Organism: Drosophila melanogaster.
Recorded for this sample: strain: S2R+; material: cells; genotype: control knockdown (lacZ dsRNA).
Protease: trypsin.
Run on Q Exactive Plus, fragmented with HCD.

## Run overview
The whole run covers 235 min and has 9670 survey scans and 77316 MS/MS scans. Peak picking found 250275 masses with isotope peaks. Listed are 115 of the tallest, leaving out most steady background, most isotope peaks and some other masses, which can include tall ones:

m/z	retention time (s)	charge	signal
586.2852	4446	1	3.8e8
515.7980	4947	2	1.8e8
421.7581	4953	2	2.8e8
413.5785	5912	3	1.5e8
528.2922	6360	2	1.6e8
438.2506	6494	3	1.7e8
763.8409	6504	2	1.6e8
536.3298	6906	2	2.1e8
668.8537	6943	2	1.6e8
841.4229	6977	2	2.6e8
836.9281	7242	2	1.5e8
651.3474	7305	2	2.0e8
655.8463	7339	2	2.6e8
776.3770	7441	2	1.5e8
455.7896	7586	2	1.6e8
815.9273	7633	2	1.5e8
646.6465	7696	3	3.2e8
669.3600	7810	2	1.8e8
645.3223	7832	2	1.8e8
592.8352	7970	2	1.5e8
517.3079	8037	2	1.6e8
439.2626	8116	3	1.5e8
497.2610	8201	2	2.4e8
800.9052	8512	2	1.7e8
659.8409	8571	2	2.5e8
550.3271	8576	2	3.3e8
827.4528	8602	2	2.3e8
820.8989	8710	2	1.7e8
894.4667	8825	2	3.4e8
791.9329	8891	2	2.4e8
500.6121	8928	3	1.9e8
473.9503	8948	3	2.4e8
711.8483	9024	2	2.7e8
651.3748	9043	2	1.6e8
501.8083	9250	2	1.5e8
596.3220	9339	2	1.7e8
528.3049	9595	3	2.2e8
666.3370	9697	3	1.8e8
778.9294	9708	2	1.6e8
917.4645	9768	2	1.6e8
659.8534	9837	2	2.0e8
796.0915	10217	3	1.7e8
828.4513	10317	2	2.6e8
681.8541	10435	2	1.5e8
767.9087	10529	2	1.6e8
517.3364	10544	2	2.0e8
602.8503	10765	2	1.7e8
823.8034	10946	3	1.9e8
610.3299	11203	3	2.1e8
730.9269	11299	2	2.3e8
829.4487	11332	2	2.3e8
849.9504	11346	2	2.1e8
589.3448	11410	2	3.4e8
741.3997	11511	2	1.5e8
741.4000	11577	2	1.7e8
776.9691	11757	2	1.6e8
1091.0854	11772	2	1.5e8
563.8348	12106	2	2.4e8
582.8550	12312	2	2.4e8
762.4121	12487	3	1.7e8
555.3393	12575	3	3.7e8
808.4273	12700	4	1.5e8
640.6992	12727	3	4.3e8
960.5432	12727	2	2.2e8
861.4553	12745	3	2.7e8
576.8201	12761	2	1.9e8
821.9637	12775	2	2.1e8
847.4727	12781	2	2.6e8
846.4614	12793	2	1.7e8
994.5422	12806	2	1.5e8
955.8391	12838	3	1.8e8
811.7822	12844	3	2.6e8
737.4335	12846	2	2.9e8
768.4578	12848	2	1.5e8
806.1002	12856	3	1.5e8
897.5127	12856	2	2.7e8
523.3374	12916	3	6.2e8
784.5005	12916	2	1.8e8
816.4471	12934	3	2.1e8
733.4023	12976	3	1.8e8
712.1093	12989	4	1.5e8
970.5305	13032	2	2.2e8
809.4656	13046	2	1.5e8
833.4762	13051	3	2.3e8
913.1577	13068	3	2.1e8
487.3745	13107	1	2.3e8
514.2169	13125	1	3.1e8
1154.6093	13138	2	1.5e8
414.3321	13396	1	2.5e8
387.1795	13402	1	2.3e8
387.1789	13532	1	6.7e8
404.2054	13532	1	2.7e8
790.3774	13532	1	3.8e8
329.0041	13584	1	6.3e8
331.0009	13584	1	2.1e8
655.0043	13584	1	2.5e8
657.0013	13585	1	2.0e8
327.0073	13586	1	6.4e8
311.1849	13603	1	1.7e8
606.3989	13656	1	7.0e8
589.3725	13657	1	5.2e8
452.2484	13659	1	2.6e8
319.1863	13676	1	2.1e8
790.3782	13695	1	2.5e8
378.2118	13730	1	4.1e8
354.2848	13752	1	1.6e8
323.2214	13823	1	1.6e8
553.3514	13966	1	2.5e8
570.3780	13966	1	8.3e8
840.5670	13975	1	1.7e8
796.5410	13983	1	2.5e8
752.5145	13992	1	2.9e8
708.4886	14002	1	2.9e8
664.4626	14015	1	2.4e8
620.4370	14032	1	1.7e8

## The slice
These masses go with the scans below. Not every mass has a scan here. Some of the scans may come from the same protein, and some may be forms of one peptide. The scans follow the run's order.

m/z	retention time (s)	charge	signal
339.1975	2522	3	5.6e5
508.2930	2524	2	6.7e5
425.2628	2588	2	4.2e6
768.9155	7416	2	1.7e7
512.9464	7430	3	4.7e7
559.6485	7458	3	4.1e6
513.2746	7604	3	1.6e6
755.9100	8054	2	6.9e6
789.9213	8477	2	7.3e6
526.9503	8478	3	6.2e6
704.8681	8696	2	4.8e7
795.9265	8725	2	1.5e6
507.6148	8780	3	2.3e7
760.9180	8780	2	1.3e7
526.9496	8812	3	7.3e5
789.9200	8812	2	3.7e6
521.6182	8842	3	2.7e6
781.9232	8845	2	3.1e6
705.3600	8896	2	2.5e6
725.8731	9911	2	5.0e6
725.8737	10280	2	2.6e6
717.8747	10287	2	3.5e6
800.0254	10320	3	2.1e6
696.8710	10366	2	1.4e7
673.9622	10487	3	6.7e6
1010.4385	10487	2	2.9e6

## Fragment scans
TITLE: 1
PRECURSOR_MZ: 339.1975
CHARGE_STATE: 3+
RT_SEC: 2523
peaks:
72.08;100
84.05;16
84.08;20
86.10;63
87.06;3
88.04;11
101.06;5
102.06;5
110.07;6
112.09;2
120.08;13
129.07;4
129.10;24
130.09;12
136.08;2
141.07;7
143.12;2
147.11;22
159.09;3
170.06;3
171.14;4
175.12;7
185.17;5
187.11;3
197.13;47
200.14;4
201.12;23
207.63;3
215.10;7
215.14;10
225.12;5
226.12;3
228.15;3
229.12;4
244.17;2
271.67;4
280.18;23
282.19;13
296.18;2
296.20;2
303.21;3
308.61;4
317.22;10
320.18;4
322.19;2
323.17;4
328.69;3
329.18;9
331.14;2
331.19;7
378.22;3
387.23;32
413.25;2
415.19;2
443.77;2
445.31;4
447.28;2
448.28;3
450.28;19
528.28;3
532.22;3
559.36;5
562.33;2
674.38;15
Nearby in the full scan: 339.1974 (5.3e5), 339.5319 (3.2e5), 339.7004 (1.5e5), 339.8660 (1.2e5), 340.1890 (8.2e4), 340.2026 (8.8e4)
Interpretation: ELVDNKGIK
Confidence in the match: high
From: Hypoxia up-regulated protein 1 (Grp170, O46067)
Fragment assignments: {"147.11": "y1+", "317.22": "y3+", "445.31": "y4+", "559.36": "y5+", "280.18": "y5++", "674.38": "y6+", "387.23": "y7++", "443.77": "y8++", "296.18": "y8+++", "129.10": "y1-H2O+", "130.09": "y1-NH3+", "271.67": "y5-NH3++", "328.69": "y6-H2O++", "329.18": "y6-NH3++", "378.22": "y7-H2O++", "225.12": "b2-H2O+", "102.06": "a1+", "215.14": "a2+", "187.11": "internal VD-CO", "215.10": "internal VD", "413.25": "internal NKGI", "415.19": "internal DNKG", "72.08": "imm(V)", "84.05": "imm(E-H2O)", "84.08": "imm(K-NH3)", "86.10": "imm(L/I)", "87.06": "imm(N)", "88.04": "imm(D)"}

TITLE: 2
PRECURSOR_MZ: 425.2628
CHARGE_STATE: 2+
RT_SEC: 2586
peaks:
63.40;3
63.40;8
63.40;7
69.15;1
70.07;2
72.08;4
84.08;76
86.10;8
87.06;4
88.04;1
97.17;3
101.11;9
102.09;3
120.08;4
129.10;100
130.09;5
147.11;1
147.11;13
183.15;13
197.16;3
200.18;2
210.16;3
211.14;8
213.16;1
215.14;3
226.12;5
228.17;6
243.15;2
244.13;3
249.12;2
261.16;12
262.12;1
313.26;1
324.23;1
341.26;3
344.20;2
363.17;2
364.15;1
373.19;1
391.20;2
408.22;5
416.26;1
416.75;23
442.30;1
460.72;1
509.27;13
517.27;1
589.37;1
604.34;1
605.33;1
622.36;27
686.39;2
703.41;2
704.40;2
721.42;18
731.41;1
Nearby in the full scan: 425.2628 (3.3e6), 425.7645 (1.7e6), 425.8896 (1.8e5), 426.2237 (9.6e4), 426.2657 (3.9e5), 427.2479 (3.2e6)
Interpretation: KVITFNK
Confidence in the match: high
From: Hypoxia up-regulated protein 1 (Grp170, O46067)
Fragment assignments: {"147.11": "y1+", "261.16": "y2+", "408.22": "y3+", "509.27": "y4+", "622.36": "y5+", "721.42": "y6+", "228.17": "b2+", "341.26": "b3+", "442.30": "b4+", "589.37": "b5+", "703.41": "b6+", "129.10": "y1-H2O+", "130.09": "y1-NH3+", "243.15": "y2-H2O+", "244.13": "y2-NH3+", "391.20": "y3-NH3+", "604.34": "y5-H2O+", "605.33": "y5-NH3+", "704.40": "y6-NH3+", "210.16": "b2-H2O+", "211.14": "b2-NH3+", "324.23": "b3-NH3+", "686.39": "b6-NH3+", "101.11": "a1+", "200.18": "a2+", "313.26": "a3+", "416.26": "parent-H2O++", "416.75": "parent-NH3++", "213.16": "internal VI", "215.14": "internal IT", "249.12": "internal TF", "262.12": "internal FN", "363.17": "internal TFN", "72.08": "imm(V)", "84.08": "imm(K-NH3)", "86.10": "imm(L/I)", "87.06": "imm(N)", "120.08": "imm(F)"}

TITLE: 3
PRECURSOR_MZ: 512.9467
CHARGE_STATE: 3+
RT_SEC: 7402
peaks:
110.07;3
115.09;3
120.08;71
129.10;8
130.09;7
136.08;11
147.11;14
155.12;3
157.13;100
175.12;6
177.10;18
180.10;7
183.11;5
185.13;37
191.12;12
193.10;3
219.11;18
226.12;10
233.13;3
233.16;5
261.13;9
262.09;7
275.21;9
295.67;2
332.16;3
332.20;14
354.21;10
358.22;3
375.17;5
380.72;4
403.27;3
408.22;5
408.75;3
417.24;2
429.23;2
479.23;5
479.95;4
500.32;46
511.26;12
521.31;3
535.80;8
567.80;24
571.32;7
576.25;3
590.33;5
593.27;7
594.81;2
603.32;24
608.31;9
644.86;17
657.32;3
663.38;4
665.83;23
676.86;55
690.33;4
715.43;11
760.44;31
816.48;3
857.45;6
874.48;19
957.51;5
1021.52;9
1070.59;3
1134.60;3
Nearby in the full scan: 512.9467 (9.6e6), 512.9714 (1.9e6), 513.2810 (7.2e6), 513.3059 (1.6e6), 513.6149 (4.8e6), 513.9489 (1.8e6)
Interpretation: ALFALM[+15.9949]NPYPQKK
Confidence in the match: high
From: Hypoxia up-regulated protein 1 (Grp170, O46067)
Fragment assignments: {"147.11": "y1+", "275.21": "y2+", "403.27": "y3+", "500.32": "y4+", "663.38": "y5+", "760.44": "y6+", "380.72": "y6++", "874.48": "y7+", "1021.52": "y8+", "511.26": "y8++", "1134.60": "y9+", "567.80": "y9++", "603.32": "y10++", "676.86": "y11++", "185.13": "b2+", "332.20": "b3+", "129.10": "y1-H2O+", "130.09": "y1-NH3+", "857.45": "y7-NH3+", "429.23": "y7-NH3++", "957.51": "y8-CH4SO+", "535.80": "y9-CH4SO++", "571.32": "y10-CH4SO++", "594.81": "y10-NH3++", "644.86": "y11-CH4SO++", "157.13": "a2+", "191.12": "internal FA-CO", "219.11": "internal FA", "226.12": "internal PQ", "261.13": "internal LM[+15.9949]", "262.09": "internal M[+15.9949]N", "332.16": "internal ALM[+15.9949]", "354.21": "internal PQK", "375.17": "internal LM[+15.9949]N", "479.23": "internal FALM[+15.9949]", "120.08": "imm(F)", "136.08": "imm(Y)"}

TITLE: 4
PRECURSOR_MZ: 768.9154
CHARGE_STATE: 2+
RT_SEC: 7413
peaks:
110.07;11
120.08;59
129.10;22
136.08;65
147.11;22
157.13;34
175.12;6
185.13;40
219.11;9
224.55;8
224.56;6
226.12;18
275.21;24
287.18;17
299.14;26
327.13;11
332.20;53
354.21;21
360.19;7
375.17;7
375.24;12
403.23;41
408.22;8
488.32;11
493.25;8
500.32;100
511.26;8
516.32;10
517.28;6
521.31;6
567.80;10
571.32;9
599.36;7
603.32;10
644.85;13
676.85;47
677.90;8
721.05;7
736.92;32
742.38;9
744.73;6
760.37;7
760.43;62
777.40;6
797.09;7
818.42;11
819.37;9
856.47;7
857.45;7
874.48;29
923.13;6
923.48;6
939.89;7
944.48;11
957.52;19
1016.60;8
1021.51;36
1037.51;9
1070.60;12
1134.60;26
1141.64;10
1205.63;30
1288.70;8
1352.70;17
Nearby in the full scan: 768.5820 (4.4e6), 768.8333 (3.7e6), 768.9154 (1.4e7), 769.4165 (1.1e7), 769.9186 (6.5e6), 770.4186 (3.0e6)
Same neutral mass as scan 3, at another charge and at about the same time. Recurring here: scan 3's y6+, y7+, y8+, y8++, y9+, y9++, y10++ and y11++.
Interpretation: ALFALM[+15.9949]NPYPQKK
Confidence in the match: high
From: Hypoxia up-regulated protein 1 (Grp170, O46067)
Fragment assignments: {"147.11": "y1+", "275.21": "y2+", "500.32": "y4+", "760.43": "y6+", "874.48": "y7+", "1021.51": "y8+", "511.26": "y8++", "1134.60": "y9+", "567.80": "y9++", "1205.63": "y10+", "603.32": "y10++", "1352.70": "y11+", "676.85": "y11++", "185.13": "b2+", "332.20": "b3+", "403.23": "b4+", "516.32": "b5+", "777.40": "b7+", "1037.51": "b9+", "129.10": "y1-H2O+", "857.45": "y7-NH3+", "957.52": "y8-CH4SO+", "1070.60": "y9-CH4SO+", "1141.64": "y10-CH4SO+", "571.32": "y10-CH4SO++", "1288.70": "y11-CH4SO+", "644.85": "y11-CH4SO++", "599.36": "b6-CH4SO+", "760.37": "b7-NH3+", "157.13": "a2+", "375.24": "a4+", "488.32": "a5+", "736.92": "parent-CH4SO++", "219.11": "internal FA", "226.12": "internal PQ", "354.21": "internal PQK", "375.17": "internal LM[+15.9949]N", "517.28": "internal YPQK", "120.08": "imm(F)", "136.08": "imm(Y)"}

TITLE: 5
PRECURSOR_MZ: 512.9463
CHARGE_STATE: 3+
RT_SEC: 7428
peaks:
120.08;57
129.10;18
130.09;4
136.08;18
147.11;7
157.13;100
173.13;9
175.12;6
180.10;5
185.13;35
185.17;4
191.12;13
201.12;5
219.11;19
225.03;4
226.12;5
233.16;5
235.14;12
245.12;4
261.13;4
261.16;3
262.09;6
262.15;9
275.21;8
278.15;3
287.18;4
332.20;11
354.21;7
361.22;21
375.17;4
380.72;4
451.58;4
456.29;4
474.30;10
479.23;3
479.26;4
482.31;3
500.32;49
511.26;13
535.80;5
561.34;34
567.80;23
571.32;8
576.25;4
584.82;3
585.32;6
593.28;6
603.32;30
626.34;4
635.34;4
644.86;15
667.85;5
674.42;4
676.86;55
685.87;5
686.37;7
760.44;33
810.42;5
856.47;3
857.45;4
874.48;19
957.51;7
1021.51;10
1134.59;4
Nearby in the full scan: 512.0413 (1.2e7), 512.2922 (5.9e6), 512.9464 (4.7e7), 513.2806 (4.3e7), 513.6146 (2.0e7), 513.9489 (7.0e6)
The same neutral mass as scan 4, at another charge and at about the same time. The peaks in common include scan 4's y6+, y7+, y8+, y8++, y9+, y9++, y10++ and y11++.
Interpretation: ALFALM[+15.9949]NPYPQKK
Confidence in the match: high
From: Hypoxia up-regulated protein 1 (Grp170, O46067)
Fragment assignments: {"147.11": "y1+", "275.21": "y2+", "500.32": "y4+", "760.44": "y6+", "380.72": "y6++", "874.48": "y7+", "1021.51": "y8+", "511.26": "y8++", "1134.59": "y9+", "567.80": "y9++", "603.32": "y10++", "676.86": "y11++", "451.58": "y11+++", "185.13": "b2+", "332.20": "b3+", "129.10": "y1-H2O+", "130.09": "y1-NH3+", "482.31": "y4-H2O+", "857.45": "y7-NH3+", "957.51": "y8-CH4SO+", "479.26": "y8-CH4SO++", "535.80": "y9-CH4SO++", "571.32": "y10-CH4SO++", "644.86": "y11-CH4SO++", "157.13": "a2+", "191.12": "internal FA-CO", "219.11": "internal FA", "226.12": "internal PQ", "233.16": "internal LF-CO", "261.13": "internal LM[+15.9949]", "261.16": "internal LF", "262.09": "internal M[+15.9949]N", "354.21": "internal PQK", "375.17": "internal LM[+15.9949]N", "479.23": "internal FALM[+15.9949]", "120.08": "imm(F)", "136.08": "imm(Y)"}

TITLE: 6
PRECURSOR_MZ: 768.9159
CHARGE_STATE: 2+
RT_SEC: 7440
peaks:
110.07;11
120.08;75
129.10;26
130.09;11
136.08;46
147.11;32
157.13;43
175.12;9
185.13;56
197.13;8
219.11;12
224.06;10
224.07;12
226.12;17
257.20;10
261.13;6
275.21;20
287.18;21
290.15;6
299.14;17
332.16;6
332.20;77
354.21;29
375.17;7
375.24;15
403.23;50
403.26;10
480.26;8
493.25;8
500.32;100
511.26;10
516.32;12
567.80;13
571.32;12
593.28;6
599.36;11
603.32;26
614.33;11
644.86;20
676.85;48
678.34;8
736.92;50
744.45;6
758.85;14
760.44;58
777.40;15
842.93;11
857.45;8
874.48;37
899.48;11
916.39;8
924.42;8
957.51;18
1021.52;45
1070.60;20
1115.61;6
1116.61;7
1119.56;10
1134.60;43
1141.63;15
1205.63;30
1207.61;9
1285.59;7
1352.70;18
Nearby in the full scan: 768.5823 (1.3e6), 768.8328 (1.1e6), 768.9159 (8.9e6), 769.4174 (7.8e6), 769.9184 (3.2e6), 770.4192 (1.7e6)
The same neutral mass as scan 5, in a different charge state and at about the same time. The peaks in common include that scan's y6+, y7+, y8+, y8++, y9+, y9++, y10++ and y11++.
Interpretation: ALFALM[+15.9949]NPYPQKK
Confidence in the match: high
From: Hypoxia up-regulated protein 1 (Grp170, O46067)
Fragment assignments: {"147.11": "y1+", "275.21": "y2+", "403.26": "y3+", "500.32": "y4+", "760.44": "y6+", "874.48": "y7+", "1021.52": "y8+", "511.26": "y8++", "1134.60": "y9+", "567.80": "y9++", "1205.63": "y10+", "603.32": "y10++", "1352.70": "y11+", "676.85": "y11++", "185.13": "b2+", "332.20": "b3+", "403.23": "b4+", "516.32": "b5+", "777.40": "b7+", "129.10": "y1-H2O+", "130.09": "y1-NH3+", "257.20": "y2-H2O+", "857.45": "y7-NH3+", "957.51": "y8-CH4SO+", "1070.60": "y9-CH4SO+", "1141.63": "y10-CH4SO+", "571.32": "y10-CH4SO++", "644.86": "y11-CH4SO++", "599.36": "b6-CH4SO+", "157.13": "a2+", "375.24": "a4+", "736.92": "parent-CH4SO++", "219.11": "internal FA", "226.12": "internal PQ", "261.13": "internal LM[+15.9949]", "332.16": "internal ALM[+15.9949]", "354.21": "internal PQK", "375.17": "internal LM[+15.9949]N", "614.33": "internal PYPQK", "120.08": "imm(F)", "136.08": "imm(Y)"}

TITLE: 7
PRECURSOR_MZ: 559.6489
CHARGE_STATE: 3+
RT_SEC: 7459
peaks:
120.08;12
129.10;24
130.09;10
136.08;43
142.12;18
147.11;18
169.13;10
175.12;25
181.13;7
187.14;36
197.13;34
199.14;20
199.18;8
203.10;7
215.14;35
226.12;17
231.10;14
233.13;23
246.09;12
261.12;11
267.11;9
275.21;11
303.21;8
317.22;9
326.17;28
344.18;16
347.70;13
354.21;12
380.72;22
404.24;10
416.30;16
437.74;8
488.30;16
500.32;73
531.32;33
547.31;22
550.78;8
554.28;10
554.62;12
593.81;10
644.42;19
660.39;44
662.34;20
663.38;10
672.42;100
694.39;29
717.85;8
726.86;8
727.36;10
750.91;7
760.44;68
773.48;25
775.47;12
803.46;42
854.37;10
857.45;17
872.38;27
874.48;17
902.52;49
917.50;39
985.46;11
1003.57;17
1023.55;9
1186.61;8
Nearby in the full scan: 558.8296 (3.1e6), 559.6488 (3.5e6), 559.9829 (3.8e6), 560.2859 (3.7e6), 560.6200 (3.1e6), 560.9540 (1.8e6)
Against scan 3, the neutral mass is about 140.11 Da heavier. Shared peaks include that scan's y1+, y2+, y4+, y5+, y6+, y6++ and y7+.
Interpretation: RALFALMNPYPQKK
Confidence in the match: high
From: Hypoxia up-regulated protein 1 (Grp170, O46067)
Fragment assignments: {"147.11": "y1+", "275.21": "y2+", "500.32": "y4+", "663.38": "y5+", "760.44": "y6+", "380.72": "y6++", "874.48": "y7+", "437.74": "y7++", "488.30": "b4+", "672.42": "b6+", "803.46": "b7+", "917.50": "b8+", "129.10": "y1-H2O+", "130.09": "y1-NH3+", "857.45": "y7-NH3+", "644.42": "a6+", "775.47": "a7+", "354.21": "internal PQK", "120.08": "imm(F)", "136.08": "imm(Y)"}

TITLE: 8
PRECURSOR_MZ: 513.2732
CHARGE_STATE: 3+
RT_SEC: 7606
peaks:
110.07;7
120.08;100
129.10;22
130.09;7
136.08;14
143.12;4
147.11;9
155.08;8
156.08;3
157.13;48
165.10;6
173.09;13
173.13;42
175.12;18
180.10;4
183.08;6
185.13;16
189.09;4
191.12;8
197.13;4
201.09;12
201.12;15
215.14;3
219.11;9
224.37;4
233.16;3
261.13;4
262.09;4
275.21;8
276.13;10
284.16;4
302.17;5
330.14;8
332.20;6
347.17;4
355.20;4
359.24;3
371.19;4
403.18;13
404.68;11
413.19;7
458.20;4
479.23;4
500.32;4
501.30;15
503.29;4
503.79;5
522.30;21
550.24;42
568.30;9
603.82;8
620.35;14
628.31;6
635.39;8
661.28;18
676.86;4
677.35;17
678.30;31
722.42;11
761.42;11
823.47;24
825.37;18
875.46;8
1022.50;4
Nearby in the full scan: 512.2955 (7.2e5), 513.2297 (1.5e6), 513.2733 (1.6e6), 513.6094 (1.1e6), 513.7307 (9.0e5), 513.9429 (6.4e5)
Relative to scan 3, the neutral mass is about 0.98 Da heavier. Recurring here: that scan's b2+, b3+, y1+ and y2+. Shifted by that mass, divided by the ion's charge: that scan's y4+ to 501.30, y6+ to 761.42, y7+ to 875.46, y8+ to 1022.50, y9++ to 568.30.
Interpretation: ALFALM[+15.9949]NPYPQ[+0.9840]KK
Confidence in the match: fairly high
From: Hypoxia up-regulated protein 1 (Grp170, O46067)
Fragment assignments: {"147.11": "y1+", "275.21": "y2+", "501.30": "y4+", "761.42": "y6+", "875.46": "y7+", "1022.50": "y8+", "568.30": "y9++", "603.82": "y10++", "677.35": "y11++", "185.13": "b2+", "332.20": "b3+", "129.10": "y1-H2O+", "130.09": "y1-NH3+", "157.13": "a2+", "355.20": "internal PQ[+0.9840]K", "479.23": "internal FALM[+15.9949]", "120.08": "imm(F)", "136.08": "imm(Y)"}

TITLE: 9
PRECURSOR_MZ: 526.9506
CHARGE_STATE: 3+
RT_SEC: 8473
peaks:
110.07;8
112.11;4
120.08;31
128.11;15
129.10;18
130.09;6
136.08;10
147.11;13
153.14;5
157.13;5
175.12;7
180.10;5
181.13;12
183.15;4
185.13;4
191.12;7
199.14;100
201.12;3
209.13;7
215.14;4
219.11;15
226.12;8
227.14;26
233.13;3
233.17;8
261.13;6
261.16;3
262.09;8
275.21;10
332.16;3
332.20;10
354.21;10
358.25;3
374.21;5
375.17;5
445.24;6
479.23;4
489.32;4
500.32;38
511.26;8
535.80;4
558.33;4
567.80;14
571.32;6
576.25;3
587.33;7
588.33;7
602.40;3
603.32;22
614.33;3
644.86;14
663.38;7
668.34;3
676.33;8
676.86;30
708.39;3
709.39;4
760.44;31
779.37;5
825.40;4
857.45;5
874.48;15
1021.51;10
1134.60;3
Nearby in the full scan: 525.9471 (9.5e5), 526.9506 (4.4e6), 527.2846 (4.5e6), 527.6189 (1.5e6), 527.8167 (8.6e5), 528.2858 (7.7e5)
Compared with scan 3, this peptide measures about 42.01 Da heavier. Shared peaks include that scan's y6+, y7+, y8+, y8++, y9+, y9++, y10++ and y11++. Moved by the same mass: scan 3's b2+ to 227.14, b3+ to 374.21.
Interpretation: [+42.0106]-ALFALM[+15.9949]NPYPQKK
Confidence in the match: fairly high
From: Hypoxia up-regulated protein 1 (Grp170, O46067)
Fragment assignments: {"147.11": "y1+", "275.21": "y2+", "500.32": "y4+", "663.38": "y5+", "332.20": "y5++", "760.44": "y6+", "874.48": "y7+", "1021.51": "y8+", "511.26": "y8++", "1134.60": "y9+", "567.80": "y9++", "603.32": "y10++", "676.86": "y11++", "227.14": "b2+", "374.21": "b3+", "445.24": "b4+", "558.33": "b5+", "129.10": "y1-H2O+", "130.09": "y1-NH3+", "857.45": "y7-NH3+", "535.80": "y9-CH4SO++", "571.32": "y10-CH4SO++", "644.86": "y11-CH4SO++", "668.34": "y11-NH3++", "209.13": "b2-H2O+", "199.14": "a2+", "157.13": "internal AL-CO", "185.13": "internal AL", "191.12": "internal FA-CO", "219.11": "internal FA", "226.12": "internal PQ", "233.17": "internal LF-CO", "261.13": "internal LM[+15.9949]", "261.16": "internal LF", "262.09": "internal M[+15.9949]N", "332.16": "internal ALM[+15.9949]", "354.21": "internal PQK", "375.17": "internal LM[+15.9949]N", "479.23": "internal FALM[+15.9949]", "614.33": "internal PYPQK", "120.08": "imm(F)", "136.08": "imm(Y)"}

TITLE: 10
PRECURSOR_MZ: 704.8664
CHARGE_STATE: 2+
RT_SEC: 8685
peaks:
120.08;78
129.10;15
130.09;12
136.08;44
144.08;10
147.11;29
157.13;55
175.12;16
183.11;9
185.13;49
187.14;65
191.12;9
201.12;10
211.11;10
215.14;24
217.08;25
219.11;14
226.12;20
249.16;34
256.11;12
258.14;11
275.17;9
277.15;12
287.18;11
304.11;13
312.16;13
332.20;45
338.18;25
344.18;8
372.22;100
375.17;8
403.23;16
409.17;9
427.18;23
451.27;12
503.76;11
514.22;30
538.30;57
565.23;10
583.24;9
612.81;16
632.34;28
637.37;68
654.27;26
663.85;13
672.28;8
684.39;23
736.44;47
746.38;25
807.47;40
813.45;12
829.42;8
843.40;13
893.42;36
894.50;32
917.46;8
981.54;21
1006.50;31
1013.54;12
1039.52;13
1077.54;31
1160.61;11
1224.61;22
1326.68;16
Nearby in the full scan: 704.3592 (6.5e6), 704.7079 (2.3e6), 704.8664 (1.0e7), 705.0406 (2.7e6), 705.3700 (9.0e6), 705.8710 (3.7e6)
Against scan 4, the neutral mass is about 128.10 Da lighter. Shared peaks include scan 4's b2+, b3+, b4+ and y1+. Shifted by that mass: that scan's y4+ to 372.22 (y3+ here), y6+ to 632.34 (y5+ here), y7+ to 746.38 (y6+ here), y8+ to 893.42 (y7+ here), y9+ to 1006.50 (y8+ here).
Interpretation: ALFALM[+15.9949]NPYPQK
Confidence in the match: high
From: Hypoxia up-regulated protein 1 (Grp170, O46067)
Fragment assignments: {"147.11": "y1+", "275.17": "y2+", "372.22": "y3+", "632.34": "y5+", "746.38": "y6+", "893.42": "y7+", "1006.50": "y8+", "503.76": "y8++", "1077.54": "y9+", "1224.61": "y10+", "612.81": "y10++", "185.13": "b2+", "332.20": "b3+", "403.23": "b4+", "129.10": "y1-H2O+", "130.09": "y1-NH3+", "258.14": "y2-NH3+", "829.42": "y7-CH4SO+", "1013.54": "y9-CH4SO+", "1160.61": "y10-CH4SO+", "157.13": "a2+", "191.12": "internal FA-CO", "219.11": "internal FA", "226.12": "internal PQ", "375.17": "internal LM[+15.9949]N", "120.08": "imm(F)", "136.08": "imm(Y)"}

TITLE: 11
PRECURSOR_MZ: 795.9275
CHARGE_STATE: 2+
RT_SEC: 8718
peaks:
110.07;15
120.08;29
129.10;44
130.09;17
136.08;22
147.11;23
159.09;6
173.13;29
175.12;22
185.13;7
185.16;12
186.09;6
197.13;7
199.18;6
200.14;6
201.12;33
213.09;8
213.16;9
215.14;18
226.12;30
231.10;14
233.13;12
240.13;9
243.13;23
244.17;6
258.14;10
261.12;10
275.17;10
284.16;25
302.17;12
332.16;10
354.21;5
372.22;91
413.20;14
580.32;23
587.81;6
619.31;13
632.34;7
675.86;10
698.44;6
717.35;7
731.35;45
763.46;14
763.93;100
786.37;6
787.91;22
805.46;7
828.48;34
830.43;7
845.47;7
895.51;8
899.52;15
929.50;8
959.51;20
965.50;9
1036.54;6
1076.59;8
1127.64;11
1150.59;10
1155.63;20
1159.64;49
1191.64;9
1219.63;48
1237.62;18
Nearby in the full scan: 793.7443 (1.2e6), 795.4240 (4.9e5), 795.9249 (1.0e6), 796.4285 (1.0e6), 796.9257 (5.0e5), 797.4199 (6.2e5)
Compared with scan 10, the neutral mass is about 182.12 Da heavier. Recurring here: that scan's y1+, y2+, y3+ and y5+.
Interpretation: [+26.0157]-RALFALM[+15.9949]NPYPQK
Confidence in the match: low
From: Hypoxia up-regulated protein 1 (Grp170, O46067), if the peptide is right
Fragment assignments: {"147.11": "y1+", "275.17": "y2+", "372.22": "y3+", "632.34": "y5+", "698.44": "b6+", "845.47": "b7+", "959.51": "b8+", "1219.63": "b10+", "129.10": "y1-H2O+", "130.09": "y1-NH3+", "258.14": "y2-NH3+", "354.21": "y3-H2O+", "895.51": "b8-CH4SO+", "1155.63": "b10-CH4SO+", "1191.64": "a10+", "763.93": "parent-CH4SO++", "120.08": "imm(F)", "136.08": "imm(Y)"}

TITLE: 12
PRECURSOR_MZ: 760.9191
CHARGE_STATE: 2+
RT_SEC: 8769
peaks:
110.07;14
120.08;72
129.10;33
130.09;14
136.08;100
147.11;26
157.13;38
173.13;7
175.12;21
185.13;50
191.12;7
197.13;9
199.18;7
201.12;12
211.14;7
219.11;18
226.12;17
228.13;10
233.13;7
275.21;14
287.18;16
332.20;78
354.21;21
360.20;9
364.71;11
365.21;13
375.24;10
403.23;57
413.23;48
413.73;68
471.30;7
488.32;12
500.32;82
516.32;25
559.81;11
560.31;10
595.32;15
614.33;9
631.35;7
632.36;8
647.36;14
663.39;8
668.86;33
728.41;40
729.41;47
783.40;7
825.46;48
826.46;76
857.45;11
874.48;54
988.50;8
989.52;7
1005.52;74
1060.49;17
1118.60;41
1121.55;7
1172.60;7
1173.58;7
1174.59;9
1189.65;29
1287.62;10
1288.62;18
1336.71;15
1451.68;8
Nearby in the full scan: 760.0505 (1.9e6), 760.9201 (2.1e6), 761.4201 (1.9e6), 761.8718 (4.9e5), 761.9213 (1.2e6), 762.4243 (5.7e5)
Against scan 4, the neutral mass is about 15.99 Da lighter. The peaks in common include that scan's b2+, b3+, b4+, b5+, y1+, y2+, y4+ and y7+. Shifted by that mass, divided by the ion's charge: scan 4's y8+ to 1005.52, y9+ to 1118.60, y9++ to 559.81, y10+ to 1189.65, y10++ to 595.32.
Interpretation: ALFALMNPYPQKK
Confidence in the match: high
From: Hypoxia up-regulated protein 1 (Grp170, O46067)
Fragment assignments: {"147.11": "y1+", "275.21": "y2+", "500.32": "y4+", "663.39": "y5+", "874.48": "y7+", "1005.52": "y8+", "1118.60": "y9+", "559.81": "y9++", "1189.65": "y10+", "595.32": "y10++", "1336.71": "y11+", "668.86": "y11++", "185.13": "b2+", "332.20": "b3+", "403.23": "b4+", "516.32": "b5+", "647.36": "b6+", "129.10": "y1-H2O+", "130.09": "y1-NH3+", "857.45": "y7-NH3+", "988.50": "y8-NH3+", "1172.60": "y10-NH3+", "157.13": "a2+", "375.24": "a4+", "488.32": "a5+", "191.12": "internal FA-CO", "219.11": "internal FA", "226.12": "internal PQ", "354.21": "internal PQK", "614.33": "internal PYPQK", "120.08": "imm(F)", "136.08": "imm(Y)"}

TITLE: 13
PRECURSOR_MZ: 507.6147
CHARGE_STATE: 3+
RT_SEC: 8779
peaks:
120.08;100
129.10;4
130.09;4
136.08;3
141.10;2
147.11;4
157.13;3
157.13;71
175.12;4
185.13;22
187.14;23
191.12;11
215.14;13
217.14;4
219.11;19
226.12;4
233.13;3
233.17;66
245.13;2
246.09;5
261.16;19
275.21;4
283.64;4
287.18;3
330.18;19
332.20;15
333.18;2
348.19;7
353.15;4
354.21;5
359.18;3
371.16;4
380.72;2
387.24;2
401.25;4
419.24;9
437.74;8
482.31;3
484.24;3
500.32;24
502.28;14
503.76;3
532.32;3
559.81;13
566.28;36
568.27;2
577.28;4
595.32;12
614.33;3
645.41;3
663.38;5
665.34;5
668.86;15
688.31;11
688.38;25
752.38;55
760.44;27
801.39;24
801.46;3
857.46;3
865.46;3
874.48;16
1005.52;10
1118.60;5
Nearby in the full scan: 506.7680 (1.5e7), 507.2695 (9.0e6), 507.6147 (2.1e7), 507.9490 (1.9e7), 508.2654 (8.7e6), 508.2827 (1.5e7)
Same neutral mass as scan 12, at another charge and at about the same time. The peaks in common include that scan's y4+, y5+, y7+, y8+, y9+, y9++, y10++ and y11++.
Interpretation: ALFALMNPYPQKK
Confidence in the match: high
From: Hypoxia up-regulated protein 1 (Grp170, O46067)
Fragment assignments: {"147.11": "y1+", "275.21": "y2+", "500.32": "y4+", "663.38": "y5+", "760.44": "y6+", "380.72": "y6++", "874.48": "y7+", "437.74": "y7++", "1005.52": "y8+", "1118.60": "y9+", "559.81": "y9++", "595.32": "y10++", "668.86": "y11++", "185.13": "b2+", "332.20": "b3+", "129.10": "y1-H2O+", "130.09": "y1-NH3+", "482.31": "y4-H2O+", "857.46": "y7-NH3+", "157.13": "a2+", "191.12": "internal FA-CO", "217.14": "internal LM-CO", "219.11": "internal FA", "226.12": "internal PQ", "245.13": "internal LM", "246.09": "internal MN", "354.21": "internal PQK", "359.18": "internal LMN", "614.33": "internal PYPQK", "120.08": "imm(F)", "136.08": "imm(Y)"}
Probable second peptide in the scan: FLSVPM[+15.9949]FR (2+, m/z 506.77): y1+ 175.12, b2+ 261.16, b3+ 348.19, y4+ 566.28, y5+ 665.34, y6+ 752.38, y7+ 865.46

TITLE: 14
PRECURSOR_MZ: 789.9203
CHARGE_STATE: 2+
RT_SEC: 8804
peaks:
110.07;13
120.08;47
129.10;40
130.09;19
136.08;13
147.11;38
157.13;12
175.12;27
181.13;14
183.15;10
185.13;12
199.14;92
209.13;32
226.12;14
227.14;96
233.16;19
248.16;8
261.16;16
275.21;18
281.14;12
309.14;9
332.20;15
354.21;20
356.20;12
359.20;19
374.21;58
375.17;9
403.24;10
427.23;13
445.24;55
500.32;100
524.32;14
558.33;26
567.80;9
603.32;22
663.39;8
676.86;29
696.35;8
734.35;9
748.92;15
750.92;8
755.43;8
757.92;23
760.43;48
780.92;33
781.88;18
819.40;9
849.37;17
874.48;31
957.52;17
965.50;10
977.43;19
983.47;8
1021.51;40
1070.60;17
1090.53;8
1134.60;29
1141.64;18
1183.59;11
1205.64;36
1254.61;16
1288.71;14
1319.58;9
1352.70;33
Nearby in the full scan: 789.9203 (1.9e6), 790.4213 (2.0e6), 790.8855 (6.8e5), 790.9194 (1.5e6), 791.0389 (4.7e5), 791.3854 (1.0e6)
Same neutral mass as scan 9, in a different charge state, but 6 min later. The peaks in common include that scan's y5+, y6+, y7+, y8+, y9+, y9++, y10++ and y11++.
Interpretation: [+42.0106]-ALFALM[+15.9949]NPYPQKK
Confidence in the match: fairly high
From: Hypoxia up-regulated protein 1 (Grp170, O46067)
Fragment assignments: {"147.11": "y1+", "275.21": "y2+", "500.32": "y4+", "663.39": "y5+", "760.43": "y6+", "874.48": "y7+", "1021.51": "y8+", "1134.60": "y9+", "567.80": "y9++", "1205.64": "y10+", "603.32": "y10++", "1352.70": "y11+", "676.86": "y11++", "227.14": "b2+", "374.21": "b3+", "445.24": "b4+", "558.33": "b5+", "819.40": "b7+", "129.10": "y1-H2O+", "130.09": "y1-NH3+", "957.52": "y8-CH4SO+", "1070.60": "y9-CH4SO+", "1141.64": "y10-CH4SO+", "1288.71": "y11-CH4SO+", "209.13": "b2-H2O+", "356.20": "b3-H2O+", "427.23": "b4-H2O+", "199.14": "a2+", "757.92": "parent-CH4SO++", "780.92": "parent-H2O++", "157.13": "internal AL-CO", "185.13": "internal AL", "226.12": "internal PQ", "233.16": "internal LF-CO", "261.16": "internal LF", "332.20": "internal LFA", "354.21": "internal PQK", "375.17": "internal LM[+15.9949]N", "120.08": "imm(F)", "136.08": "imm(Y)"}

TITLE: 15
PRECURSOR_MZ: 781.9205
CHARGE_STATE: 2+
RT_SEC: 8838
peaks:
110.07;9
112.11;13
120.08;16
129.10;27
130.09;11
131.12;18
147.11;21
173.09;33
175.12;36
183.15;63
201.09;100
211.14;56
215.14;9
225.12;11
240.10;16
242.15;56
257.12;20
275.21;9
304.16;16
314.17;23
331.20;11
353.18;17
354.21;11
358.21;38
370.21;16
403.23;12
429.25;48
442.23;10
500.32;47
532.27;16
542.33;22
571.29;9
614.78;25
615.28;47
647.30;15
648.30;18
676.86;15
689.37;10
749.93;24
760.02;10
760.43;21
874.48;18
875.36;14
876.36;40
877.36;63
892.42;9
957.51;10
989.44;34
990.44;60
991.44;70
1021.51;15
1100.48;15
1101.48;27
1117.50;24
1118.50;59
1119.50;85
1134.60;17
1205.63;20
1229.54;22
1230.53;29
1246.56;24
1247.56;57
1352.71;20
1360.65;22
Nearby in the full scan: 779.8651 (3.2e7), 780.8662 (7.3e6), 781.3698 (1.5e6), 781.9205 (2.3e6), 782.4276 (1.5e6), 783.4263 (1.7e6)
Relative to scan 3, this peptide measures about 26.01 Da heavier. The peaks in common include that scan's y1+, y2+, y4+, y6+, y7+, y8+, y9+ and y11++. Shifted by that mass: scan 3's b3+ to 358.21.
Interpretation: [+26.0157]-ALFALM[+15.9949]NPYPQKK
Confidence in the match: fairly high
From: Hypoxia up-regulated protein 1 (Grp170, O46067)
Fragment assignments: {"147.11": "y1+", "275.21": "y2+", "500.32": "y4+", "760.43": "y6+", "874.48": "y7+", "1021.51": "y8+", "1134.60": "y9+", "1205.63": "y10+", "1352.71": "y11+", "676.86": "y11++", "211.14": "b2+", "358.21": "b3+", "429.25": "b4+", "542.33": "b5+", "689.37": "b6+", "129.10": "y1-H2O+", "130.09": "y1-NH3+", "957.51": "y8-CH4SO+", "183.15": "a2+", "749.93": "parent-CH4SO++", "354.21": "internal PQK", "120.08": "imm(F)"}

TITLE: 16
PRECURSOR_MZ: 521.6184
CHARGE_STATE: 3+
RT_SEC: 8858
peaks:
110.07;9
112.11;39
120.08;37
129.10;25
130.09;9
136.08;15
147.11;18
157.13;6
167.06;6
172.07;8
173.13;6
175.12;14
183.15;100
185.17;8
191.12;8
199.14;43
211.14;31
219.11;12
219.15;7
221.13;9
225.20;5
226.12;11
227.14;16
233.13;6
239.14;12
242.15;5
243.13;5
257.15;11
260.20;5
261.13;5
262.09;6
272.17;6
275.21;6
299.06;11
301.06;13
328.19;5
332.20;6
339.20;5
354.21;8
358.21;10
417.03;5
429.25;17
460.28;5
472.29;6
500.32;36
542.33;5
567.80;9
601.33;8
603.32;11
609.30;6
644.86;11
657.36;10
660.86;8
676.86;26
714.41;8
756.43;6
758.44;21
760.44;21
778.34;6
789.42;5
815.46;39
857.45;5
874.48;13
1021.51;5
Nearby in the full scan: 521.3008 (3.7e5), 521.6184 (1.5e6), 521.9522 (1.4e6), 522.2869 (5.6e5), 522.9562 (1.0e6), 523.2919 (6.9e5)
The same neutral mass as scan 15, in a different charge state and at about the same time. The peaks in common include scan 15's b5+, y1+, y2+, y4+, y6+, y7+, y8+ and y11++.
Interpretation: [+26.0157]-ALFALM[+15.9949]NPYPQKK
Confidence in the match: fairly high
From: Hypoxia up-regulated protein 1 (Grp170, O46067)
Fragment assignments: {"147.11": "y1+", "275.21": "y2+", "500.32": "y4+", "332.20": "y5++", "760.44": "y6+", "874.48": "y7+", "1021.51": "y8+", "567.80": "y9++", "603.32": "y10++", "676.86": "y11++", "211.14": "b2+", "358.21": "b3+", "429.25": "b4+", "542.33": "b5+", "129.10": "y1-H2O+", "130.09": "y1-NH3+", "242.15": "y4-NH3++", "857.45": "y7-NH3+", "644.86": "y11-CH4SO++", "183.15": "a2+", "191.12": "internal FA-CO", "219.11": "internal FA", "226.12": "internal PQ", "261.13": "internal LM[+15.9949]", "262.09": "internal M[+15.9949]N", "354.21": "internal PQK", "120.08": "imm(F)", "136.08": "imm(Y)"}

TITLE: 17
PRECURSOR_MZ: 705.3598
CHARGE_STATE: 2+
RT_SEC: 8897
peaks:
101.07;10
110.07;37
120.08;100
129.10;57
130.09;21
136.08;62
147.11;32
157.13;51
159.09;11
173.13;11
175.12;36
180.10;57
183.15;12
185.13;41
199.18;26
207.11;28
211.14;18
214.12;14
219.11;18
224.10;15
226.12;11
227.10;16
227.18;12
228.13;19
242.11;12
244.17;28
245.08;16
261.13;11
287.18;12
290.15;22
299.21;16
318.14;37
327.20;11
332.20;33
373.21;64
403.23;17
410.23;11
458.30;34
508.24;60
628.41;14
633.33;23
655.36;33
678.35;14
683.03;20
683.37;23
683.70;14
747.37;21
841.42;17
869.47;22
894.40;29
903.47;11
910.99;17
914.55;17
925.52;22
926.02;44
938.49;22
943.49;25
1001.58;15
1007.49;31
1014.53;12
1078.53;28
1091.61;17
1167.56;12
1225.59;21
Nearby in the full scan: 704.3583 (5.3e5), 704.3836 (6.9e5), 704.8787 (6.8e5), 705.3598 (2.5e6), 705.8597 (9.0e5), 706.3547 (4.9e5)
Against scan 10, this peptide measures about 0.99 Da heavier. Shared peaks include that scan's b2+, b3+, b4+ and y1+. Shifted by that mass: that scan's y3+ to 373.21, y5+ to 633.33, y6+ to 747.37, y7+ to 894.40, y8+ to 1007.49.
Interpretation: ALFALM[+15.9949]NPYPQ[+0.9840]K
Confidence in the match: high
From: Hypoxia up-regulated protein 1 (Grp170, O46067)
Fragment assignments: {"147.11": "y1+", "373.21": "y3+", "633.33": "y5+", "747.37": "y6+", "894.40": "y7+", "1007.49": "y8+", "1078.53": "y9+", "1225.59": "y10+", "185.13": "b2+", "332.20": "b3+", "403.23": "b4+", "129.10": "y1-H2O+", "130.09": "y1-NH3+", "943.49": "y8-CH4SO+", "1014.53": "y9-CH4SO+", "157.13": "a2+", "120.08": "imm(F)", "136.08": "imm(Y)"}

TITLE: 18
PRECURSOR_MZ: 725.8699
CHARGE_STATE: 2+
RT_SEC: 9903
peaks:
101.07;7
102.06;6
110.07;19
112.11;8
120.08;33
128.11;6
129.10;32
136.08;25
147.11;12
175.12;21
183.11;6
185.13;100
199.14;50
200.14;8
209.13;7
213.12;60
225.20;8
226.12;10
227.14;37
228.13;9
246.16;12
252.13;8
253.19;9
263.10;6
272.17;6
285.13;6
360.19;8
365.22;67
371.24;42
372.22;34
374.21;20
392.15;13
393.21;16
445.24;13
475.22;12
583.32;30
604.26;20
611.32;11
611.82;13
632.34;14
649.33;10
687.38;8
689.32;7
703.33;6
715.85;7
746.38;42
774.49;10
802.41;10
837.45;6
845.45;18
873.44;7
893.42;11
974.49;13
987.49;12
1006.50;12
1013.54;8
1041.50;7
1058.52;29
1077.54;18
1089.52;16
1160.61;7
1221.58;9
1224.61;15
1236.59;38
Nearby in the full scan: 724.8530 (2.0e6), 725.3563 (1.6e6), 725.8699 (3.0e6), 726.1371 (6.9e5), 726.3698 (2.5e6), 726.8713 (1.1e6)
Against scan 10, the neutral mass is about 42.01 Da heavier. The peaks in common include that scan's y1+, y3+, y5+, y6+, y7+, y8+, y9+ and y10+. Moved by the same mass: scan 10's b2+ to 227.14, b3+ to 374.21, b4+ to 445.24.
Interpretation: [+42.0106]-ALFALM[+15.9949]NPYPQK
Confidence in the match: medium
From: Hypoxia up-regulated protein 1 (Grp170, O46067), if the peptide is right
Fragment assignments: {"147.11": "y1+", "372.22": "y3+", "632.34": "y5+", "746.38": "y6+", "893.42": "y7+", "1006.50": "y8+", "1077.54": "y9+", "1224.61": "y10+", "227.14": "b2+", "374.21": "b3+", "445.24": "b4+", "129.10": "y1-H2O+", "1013.54": "y9-CH4SO+", "1160.61": "y10-CH4SO+", "209.13": "b2-H2O+", "199.14": "a2+", "101.07": "imm(Q)", "120.08": "imm(F)", "136.08": "imm(Y)"}

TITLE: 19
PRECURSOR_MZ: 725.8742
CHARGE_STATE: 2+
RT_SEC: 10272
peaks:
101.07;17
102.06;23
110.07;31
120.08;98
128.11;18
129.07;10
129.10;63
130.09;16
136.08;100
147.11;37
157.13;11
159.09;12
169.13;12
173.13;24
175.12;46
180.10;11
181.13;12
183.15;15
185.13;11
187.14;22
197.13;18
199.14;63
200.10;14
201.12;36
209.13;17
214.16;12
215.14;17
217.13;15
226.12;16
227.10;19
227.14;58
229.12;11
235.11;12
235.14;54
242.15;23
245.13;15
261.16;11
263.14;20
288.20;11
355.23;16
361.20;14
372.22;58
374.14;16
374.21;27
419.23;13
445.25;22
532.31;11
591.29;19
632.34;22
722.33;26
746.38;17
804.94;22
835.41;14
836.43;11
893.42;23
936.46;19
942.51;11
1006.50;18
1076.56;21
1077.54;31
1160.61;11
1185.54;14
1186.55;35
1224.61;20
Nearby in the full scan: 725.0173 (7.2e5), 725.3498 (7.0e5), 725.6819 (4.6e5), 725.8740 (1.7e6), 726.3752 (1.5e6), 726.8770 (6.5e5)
Compared with scan 10, the neutral mass is about 42.02 Da heavier. Shared peaks include that scan's y1+, y3+, y5+, y6+, y7+, y8+, y9+ and y10+. Shifted by that mass: that scan's b2+ to 227.14, b3+ to 374.21, b4+ to 445.25.
Interpretation: [+42.0106]-ALFALM[+15.9949]NPYPQK
Confidence in the match: medium
From: Hypoxia up-regulated protein 1 (Grp170, O46067), if the peptide is right
Fragment assignments: {"147.11": "y1+", "372.22": "y3+", "632.34": "y5+", "746.38": "y6+", "893.42": "y7+", "1006.50": "y8+", "1077.54": "y9+", "1224.61": "y10+", "227.14": "b2+", "374.21": "b3+", "445.25": "b4+", "129.10": "y1-H2O+", "130.09": "y1-NH3+", "942.51": "y8-CH4SO+", "1160.61": "y10-CH4SO+", "209.13": "b2-H2O+", "199.14": "a2+", "157.13": "internal AL-CO", "185.13": "internal AL", "226.12": "internal PQ", "261.16": "internal LF", "101.07": "imm(Q)", "120.08": "imm(F)", "136.08": "imm(Y)"}

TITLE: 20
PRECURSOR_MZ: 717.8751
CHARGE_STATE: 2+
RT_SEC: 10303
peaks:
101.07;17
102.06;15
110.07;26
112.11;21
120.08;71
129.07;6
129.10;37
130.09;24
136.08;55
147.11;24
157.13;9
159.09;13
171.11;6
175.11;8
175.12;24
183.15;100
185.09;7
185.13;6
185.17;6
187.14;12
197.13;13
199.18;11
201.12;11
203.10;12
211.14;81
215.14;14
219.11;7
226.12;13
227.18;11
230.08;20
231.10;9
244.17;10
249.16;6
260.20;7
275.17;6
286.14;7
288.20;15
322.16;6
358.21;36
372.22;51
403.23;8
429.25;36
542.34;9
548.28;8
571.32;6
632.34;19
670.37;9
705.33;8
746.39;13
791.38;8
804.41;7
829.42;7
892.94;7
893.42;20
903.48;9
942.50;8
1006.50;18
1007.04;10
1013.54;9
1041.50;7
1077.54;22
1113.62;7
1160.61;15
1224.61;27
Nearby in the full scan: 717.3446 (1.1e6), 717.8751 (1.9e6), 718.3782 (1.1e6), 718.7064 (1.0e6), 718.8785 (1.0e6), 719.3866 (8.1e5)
Against scan 10, the neutral mass is about 26.02 Da heavier. Shared peaks include scan 10's y2+, y3+, y5+, y6+, y7+, y8+, y9+ and y10+. Shifted by that mass: that scan's b2+ to 211.14, b3+ to 358.21, b4+ to 429.25.
Interpretation: [+26.0157]-ALFALM[+15.9949]NPYPQK
Confidence in the match: fairly high
From: Hypoxia up-regulated protein 1 (Grp170, O46067)
Fragment assignments: {"147.11": "y1+", "275.17": "y2+", "372.22": "y3+", "632.34": "y5+", "746.39": "y6+", "893.42": "y7+", "1006.50": "y8+", "1077.54": "y9+", "1224.61": "y10+", "211.14": "b2+", "358.21": "b3+", "429.25": "b4+", "542.34": "b5+", "129.10": "y1-H2O+", "130.09": "y1-NH3+", "829.42": "y7-CH4SO+", "942.50": "y8-CH4SO+", "1013.54": "y9-CH4SO+", "1160.61": "y10-CH4SO+", "183.15": "a2+", "157.13": "internal AL-CO", "185.13": "internal AL", "219.11": "internal FA", "226.12": "internal PQ", "101.07": "imm(Q)", "120.08": "imm(F)", "136.08": "imm(Y)"}

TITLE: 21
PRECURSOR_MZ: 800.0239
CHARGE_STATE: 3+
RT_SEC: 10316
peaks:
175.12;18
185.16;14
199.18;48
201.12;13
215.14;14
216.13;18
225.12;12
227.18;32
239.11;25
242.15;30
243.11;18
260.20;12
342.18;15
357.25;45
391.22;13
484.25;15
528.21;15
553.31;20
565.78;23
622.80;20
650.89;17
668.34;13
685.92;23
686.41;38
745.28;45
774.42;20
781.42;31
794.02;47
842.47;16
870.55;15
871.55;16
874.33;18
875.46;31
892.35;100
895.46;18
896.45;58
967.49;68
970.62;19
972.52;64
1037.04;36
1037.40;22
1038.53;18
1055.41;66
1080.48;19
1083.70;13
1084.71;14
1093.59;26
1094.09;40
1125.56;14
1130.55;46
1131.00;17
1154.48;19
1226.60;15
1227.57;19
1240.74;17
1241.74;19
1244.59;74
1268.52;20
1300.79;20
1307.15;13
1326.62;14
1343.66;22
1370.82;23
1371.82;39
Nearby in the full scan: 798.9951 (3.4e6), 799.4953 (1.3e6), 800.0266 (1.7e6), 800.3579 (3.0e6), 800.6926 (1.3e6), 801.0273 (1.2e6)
Interpretation: HTDDFEFYVNYADLDRYSK
Confidence in the match: high
From: Hypoxia up-regulated protein 1 (Grp170, O46067)
Fragment assignments: {"553.31": "y4+", "668.34": "y5+", "781.42": "y6+", "391.22": "y6++", "896.45": "y7+", "967.49": "y8+", "484.25": "y8++", "1130.55": "y9+", "565.78": "y9++", "1244.59": "y10+", "622.80": "y10++", "1343.66": "y11+", "1080.48": "y17++", "1131.00": "y18++", "239.11": "b2+", "745.28": "b6+", "892.35": "b7+", "1055.41": "b8+", "528.21": "b8++", "1154.48": "b9+", "1268.52": "b10+", "216.13": "y2-H2O+", "1227.57": "y10-NH3+", "1326.62": "y11-NH3+", "874.33": "b7-H2O+", "1037.40": "b8-H2O+", "794.02": "parent-H2O+++"}

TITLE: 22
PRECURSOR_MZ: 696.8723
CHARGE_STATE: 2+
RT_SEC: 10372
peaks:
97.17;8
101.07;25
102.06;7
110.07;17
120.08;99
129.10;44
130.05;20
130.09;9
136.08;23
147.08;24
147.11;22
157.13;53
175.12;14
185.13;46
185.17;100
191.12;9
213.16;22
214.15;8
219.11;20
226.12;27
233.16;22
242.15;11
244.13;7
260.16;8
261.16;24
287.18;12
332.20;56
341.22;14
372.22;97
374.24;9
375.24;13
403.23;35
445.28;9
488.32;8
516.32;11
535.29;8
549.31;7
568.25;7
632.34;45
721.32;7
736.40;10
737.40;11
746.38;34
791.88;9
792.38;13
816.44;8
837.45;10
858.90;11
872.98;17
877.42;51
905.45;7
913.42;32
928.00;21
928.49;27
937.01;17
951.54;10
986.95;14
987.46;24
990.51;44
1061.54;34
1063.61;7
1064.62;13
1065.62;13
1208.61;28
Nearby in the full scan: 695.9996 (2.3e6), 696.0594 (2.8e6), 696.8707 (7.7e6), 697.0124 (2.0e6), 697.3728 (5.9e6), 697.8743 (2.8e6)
Compared with scan 10, the neutral mass is about 15.99 Da lighter. The peaks in common include scan 10's b2+, b3+, b4+, y1+, y3+, y5+ and y6+. Moved by the same mass: scan 10's y7+ to 877.42, y8+ to 990.51, y9+ to 1061.54, y10+ to 1208.61.
Interpretation: ALFALMNPYPQK
Confidence in the match: high
From: Hypoxia up-regulated protein 1 (Grp170, O46067)
Fragment assignments: {"147.11": "y1+", "372.22": "y3+", "535.29": "y4+", "632.34": "y5+", "746.38": "y6+", "877.42": "y7+", "990.51": "y8+", "1061.54": "y9+", "1208.61": "y10+", "185.13": "b2+", "332.20": "b3+", "403.23": "b4+", "516.32": "b5+", "129.10": "y1-H2O+", "130.09": "y1-NH3+", "157.13": "a2+", "375.24": "a4+", "488.32": "a5+", "191.12": "internal FA-CO", "219.11": "internal FA", "226.12": "internal PQ", "445.28": "internal LFAL", "101.07": "imm(Q)", "120.08": "imm(F)", "136.08": "imm(Y)"}

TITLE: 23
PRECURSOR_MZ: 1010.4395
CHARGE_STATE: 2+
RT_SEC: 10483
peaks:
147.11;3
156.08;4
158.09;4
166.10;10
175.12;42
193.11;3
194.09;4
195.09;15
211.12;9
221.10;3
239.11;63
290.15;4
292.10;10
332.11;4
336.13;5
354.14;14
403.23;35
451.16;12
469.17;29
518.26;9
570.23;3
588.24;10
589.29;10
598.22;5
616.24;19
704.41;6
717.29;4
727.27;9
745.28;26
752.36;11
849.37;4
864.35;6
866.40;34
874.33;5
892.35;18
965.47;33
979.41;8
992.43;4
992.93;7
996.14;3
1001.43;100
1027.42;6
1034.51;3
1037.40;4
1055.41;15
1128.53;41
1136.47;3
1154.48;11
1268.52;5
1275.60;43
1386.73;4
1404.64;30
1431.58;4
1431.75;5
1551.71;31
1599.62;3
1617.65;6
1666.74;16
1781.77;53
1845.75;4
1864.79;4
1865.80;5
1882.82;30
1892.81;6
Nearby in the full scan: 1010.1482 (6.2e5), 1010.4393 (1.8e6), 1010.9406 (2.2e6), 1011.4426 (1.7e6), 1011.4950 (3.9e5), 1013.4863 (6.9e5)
Compared with scan 21, the neutral mass is about 378.19 Da lighter. The peaks in common include scan 21's b2+, b6+, b7+, b8+, b9+ and b10+. Moved by the same mass: that scan's y4+ to 175.12 (y1+ here), y6+ to 403.23 (y3+ here), y7+ to 518.26 (y4+ here), y8+ to 589.29 (y5+ here), y9+ to 752.36 (y6+ here).
Interpretation: HTDDFEFYVNYADLDR
Confidence in the match: high
From: Hypoxia up-regulated protein 1 (Grp170, O46067)
Fragment assignments: {"175.12": "y1+", "290.15": "y2+", "403.23": "y3+", "518.26": "y4+", "589.29": "y5+", "752.36": "y6+", "866.40": "y7+", "965.47": "y8+", "1128.53": "y9+", "1275.60": "y10+", "1404.64": "y11+", "1551.71": "y12+", "1666.74": "y13+", "1781.77": "y14+", "1882.82": "y15+", "239.11": "b2+", "354.14": "b3+", "469.17": "b4+", "616.24": "b5+", "745.28": "b6+", "892.35": "b7+", "1055.41": "b8+", "1154.48": "b9+", "1268.52": "b10+", "1431.58": "b11+", "1617.65": "b13+", "1845.75": "b15+", "158.09": "y1-NH3+", "849.37": "y7-NH3+", "1864.79": "y15-H2O+", "1865.80": "y15-NH3+", "221.10": "b2-H2O+", "336.13": "b3-H2O+", "451.16": "b4-H2O+", "598.22": "b5-H2O+", "727.27": "b6-H2O+", "874.33": "b7-H2O+", "1037.40": "b8-H2O+", "1136.47": "b9-H2O+", "211.12": "a2+", "588.24": "a5+", "717.29": "a6+", "864.35": "a7+", "1027.42": "a8+", "1001.43": "parent-H2O++", "332.11": "internal TDD"}

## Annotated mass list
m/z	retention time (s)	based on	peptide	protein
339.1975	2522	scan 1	ELVDNKGIK	Grp170
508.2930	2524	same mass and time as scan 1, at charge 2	ELVDNKGIK	Grp170
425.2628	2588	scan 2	KVITFNK	Grp170
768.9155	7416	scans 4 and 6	ALFALM[+15.9949]NPYPQKK	Grp170
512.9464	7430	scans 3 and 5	ALFALM[+15.9949]NPYPQKK	Grp170
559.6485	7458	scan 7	RALFALMNPYPQKK	Grp170
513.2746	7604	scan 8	ALFALM[+15.9949]NPYPQ[+0.9840]KK	Grp170
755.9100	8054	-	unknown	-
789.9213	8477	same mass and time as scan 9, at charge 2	[+42.0106]-ALFALM[+15.9949]NPYPQKK	Grp170
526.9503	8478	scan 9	[+42.0106]-ALFALM[+15.9949]NPYPQKK	Grp170
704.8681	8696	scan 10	ALFALM[+15.9949]NPYPQK	Grp170
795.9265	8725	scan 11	[+26.0157]-RALFALM[+15.9949]NPYPQK (uncertain)	Grp170, if the peptide is right
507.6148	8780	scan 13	ALFALMNPYPQKK	Grp170
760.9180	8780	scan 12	ALFALMNPYPQKK	Grp170
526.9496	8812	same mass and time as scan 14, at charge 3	[+42.0106]-ALFALM[+15.9949]NPYPQKK	Grp170
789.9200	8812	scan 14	[+42.0106]-ALFALM[+15.9949]NPYPQKK	Grp170
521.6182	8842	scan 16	[+26.0157]-ALFALM[+15.9949]NPYPQKK	Grp170
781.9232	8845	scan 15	[+26.0157]-ALFALM[+15.9949]NPYPQKK	Grp170
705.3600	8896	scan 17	ALFALM[+15.9949]NPYPQ[+0.9840]K	Grp170
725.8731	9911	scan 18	[+42.0106]-ALFALM[+15.9949]NPYPQK (uncertain)	Grp170, if the peptide is right
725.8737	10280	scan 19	[+42.0106]-ALFALM[+15.9949]NPYPQK (uncertain)	Grp170, if the peptide is right
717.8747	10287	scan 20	[+26.0157]-ALFALM[+15.9949]NPYPQK	Grp170
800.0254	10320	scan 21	HTDDFEFYVNYADLDRYSK	Grp170
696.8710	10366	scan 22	ALFALMNPYPQK	Grp170
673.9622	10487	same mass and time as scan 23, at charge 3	HTDDFEFYVNYADLDR	Grp170
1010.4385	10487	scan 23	HTDDFEFYVNYADLDR	Grp170

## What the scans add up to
- Scans 1, 2, 3, 4, 5, 6, 7, 8, 9, 10, 12, 13, 14, 15, 16, 17, 20, 21, 22 and 23: 7 peptides of Hypoxia up-regulated protein 1 (Grp170, O46067). These scans cover residues 449-487 and 516-524 of its 923 residues. Scans 11, 18 and 19 may belong here too.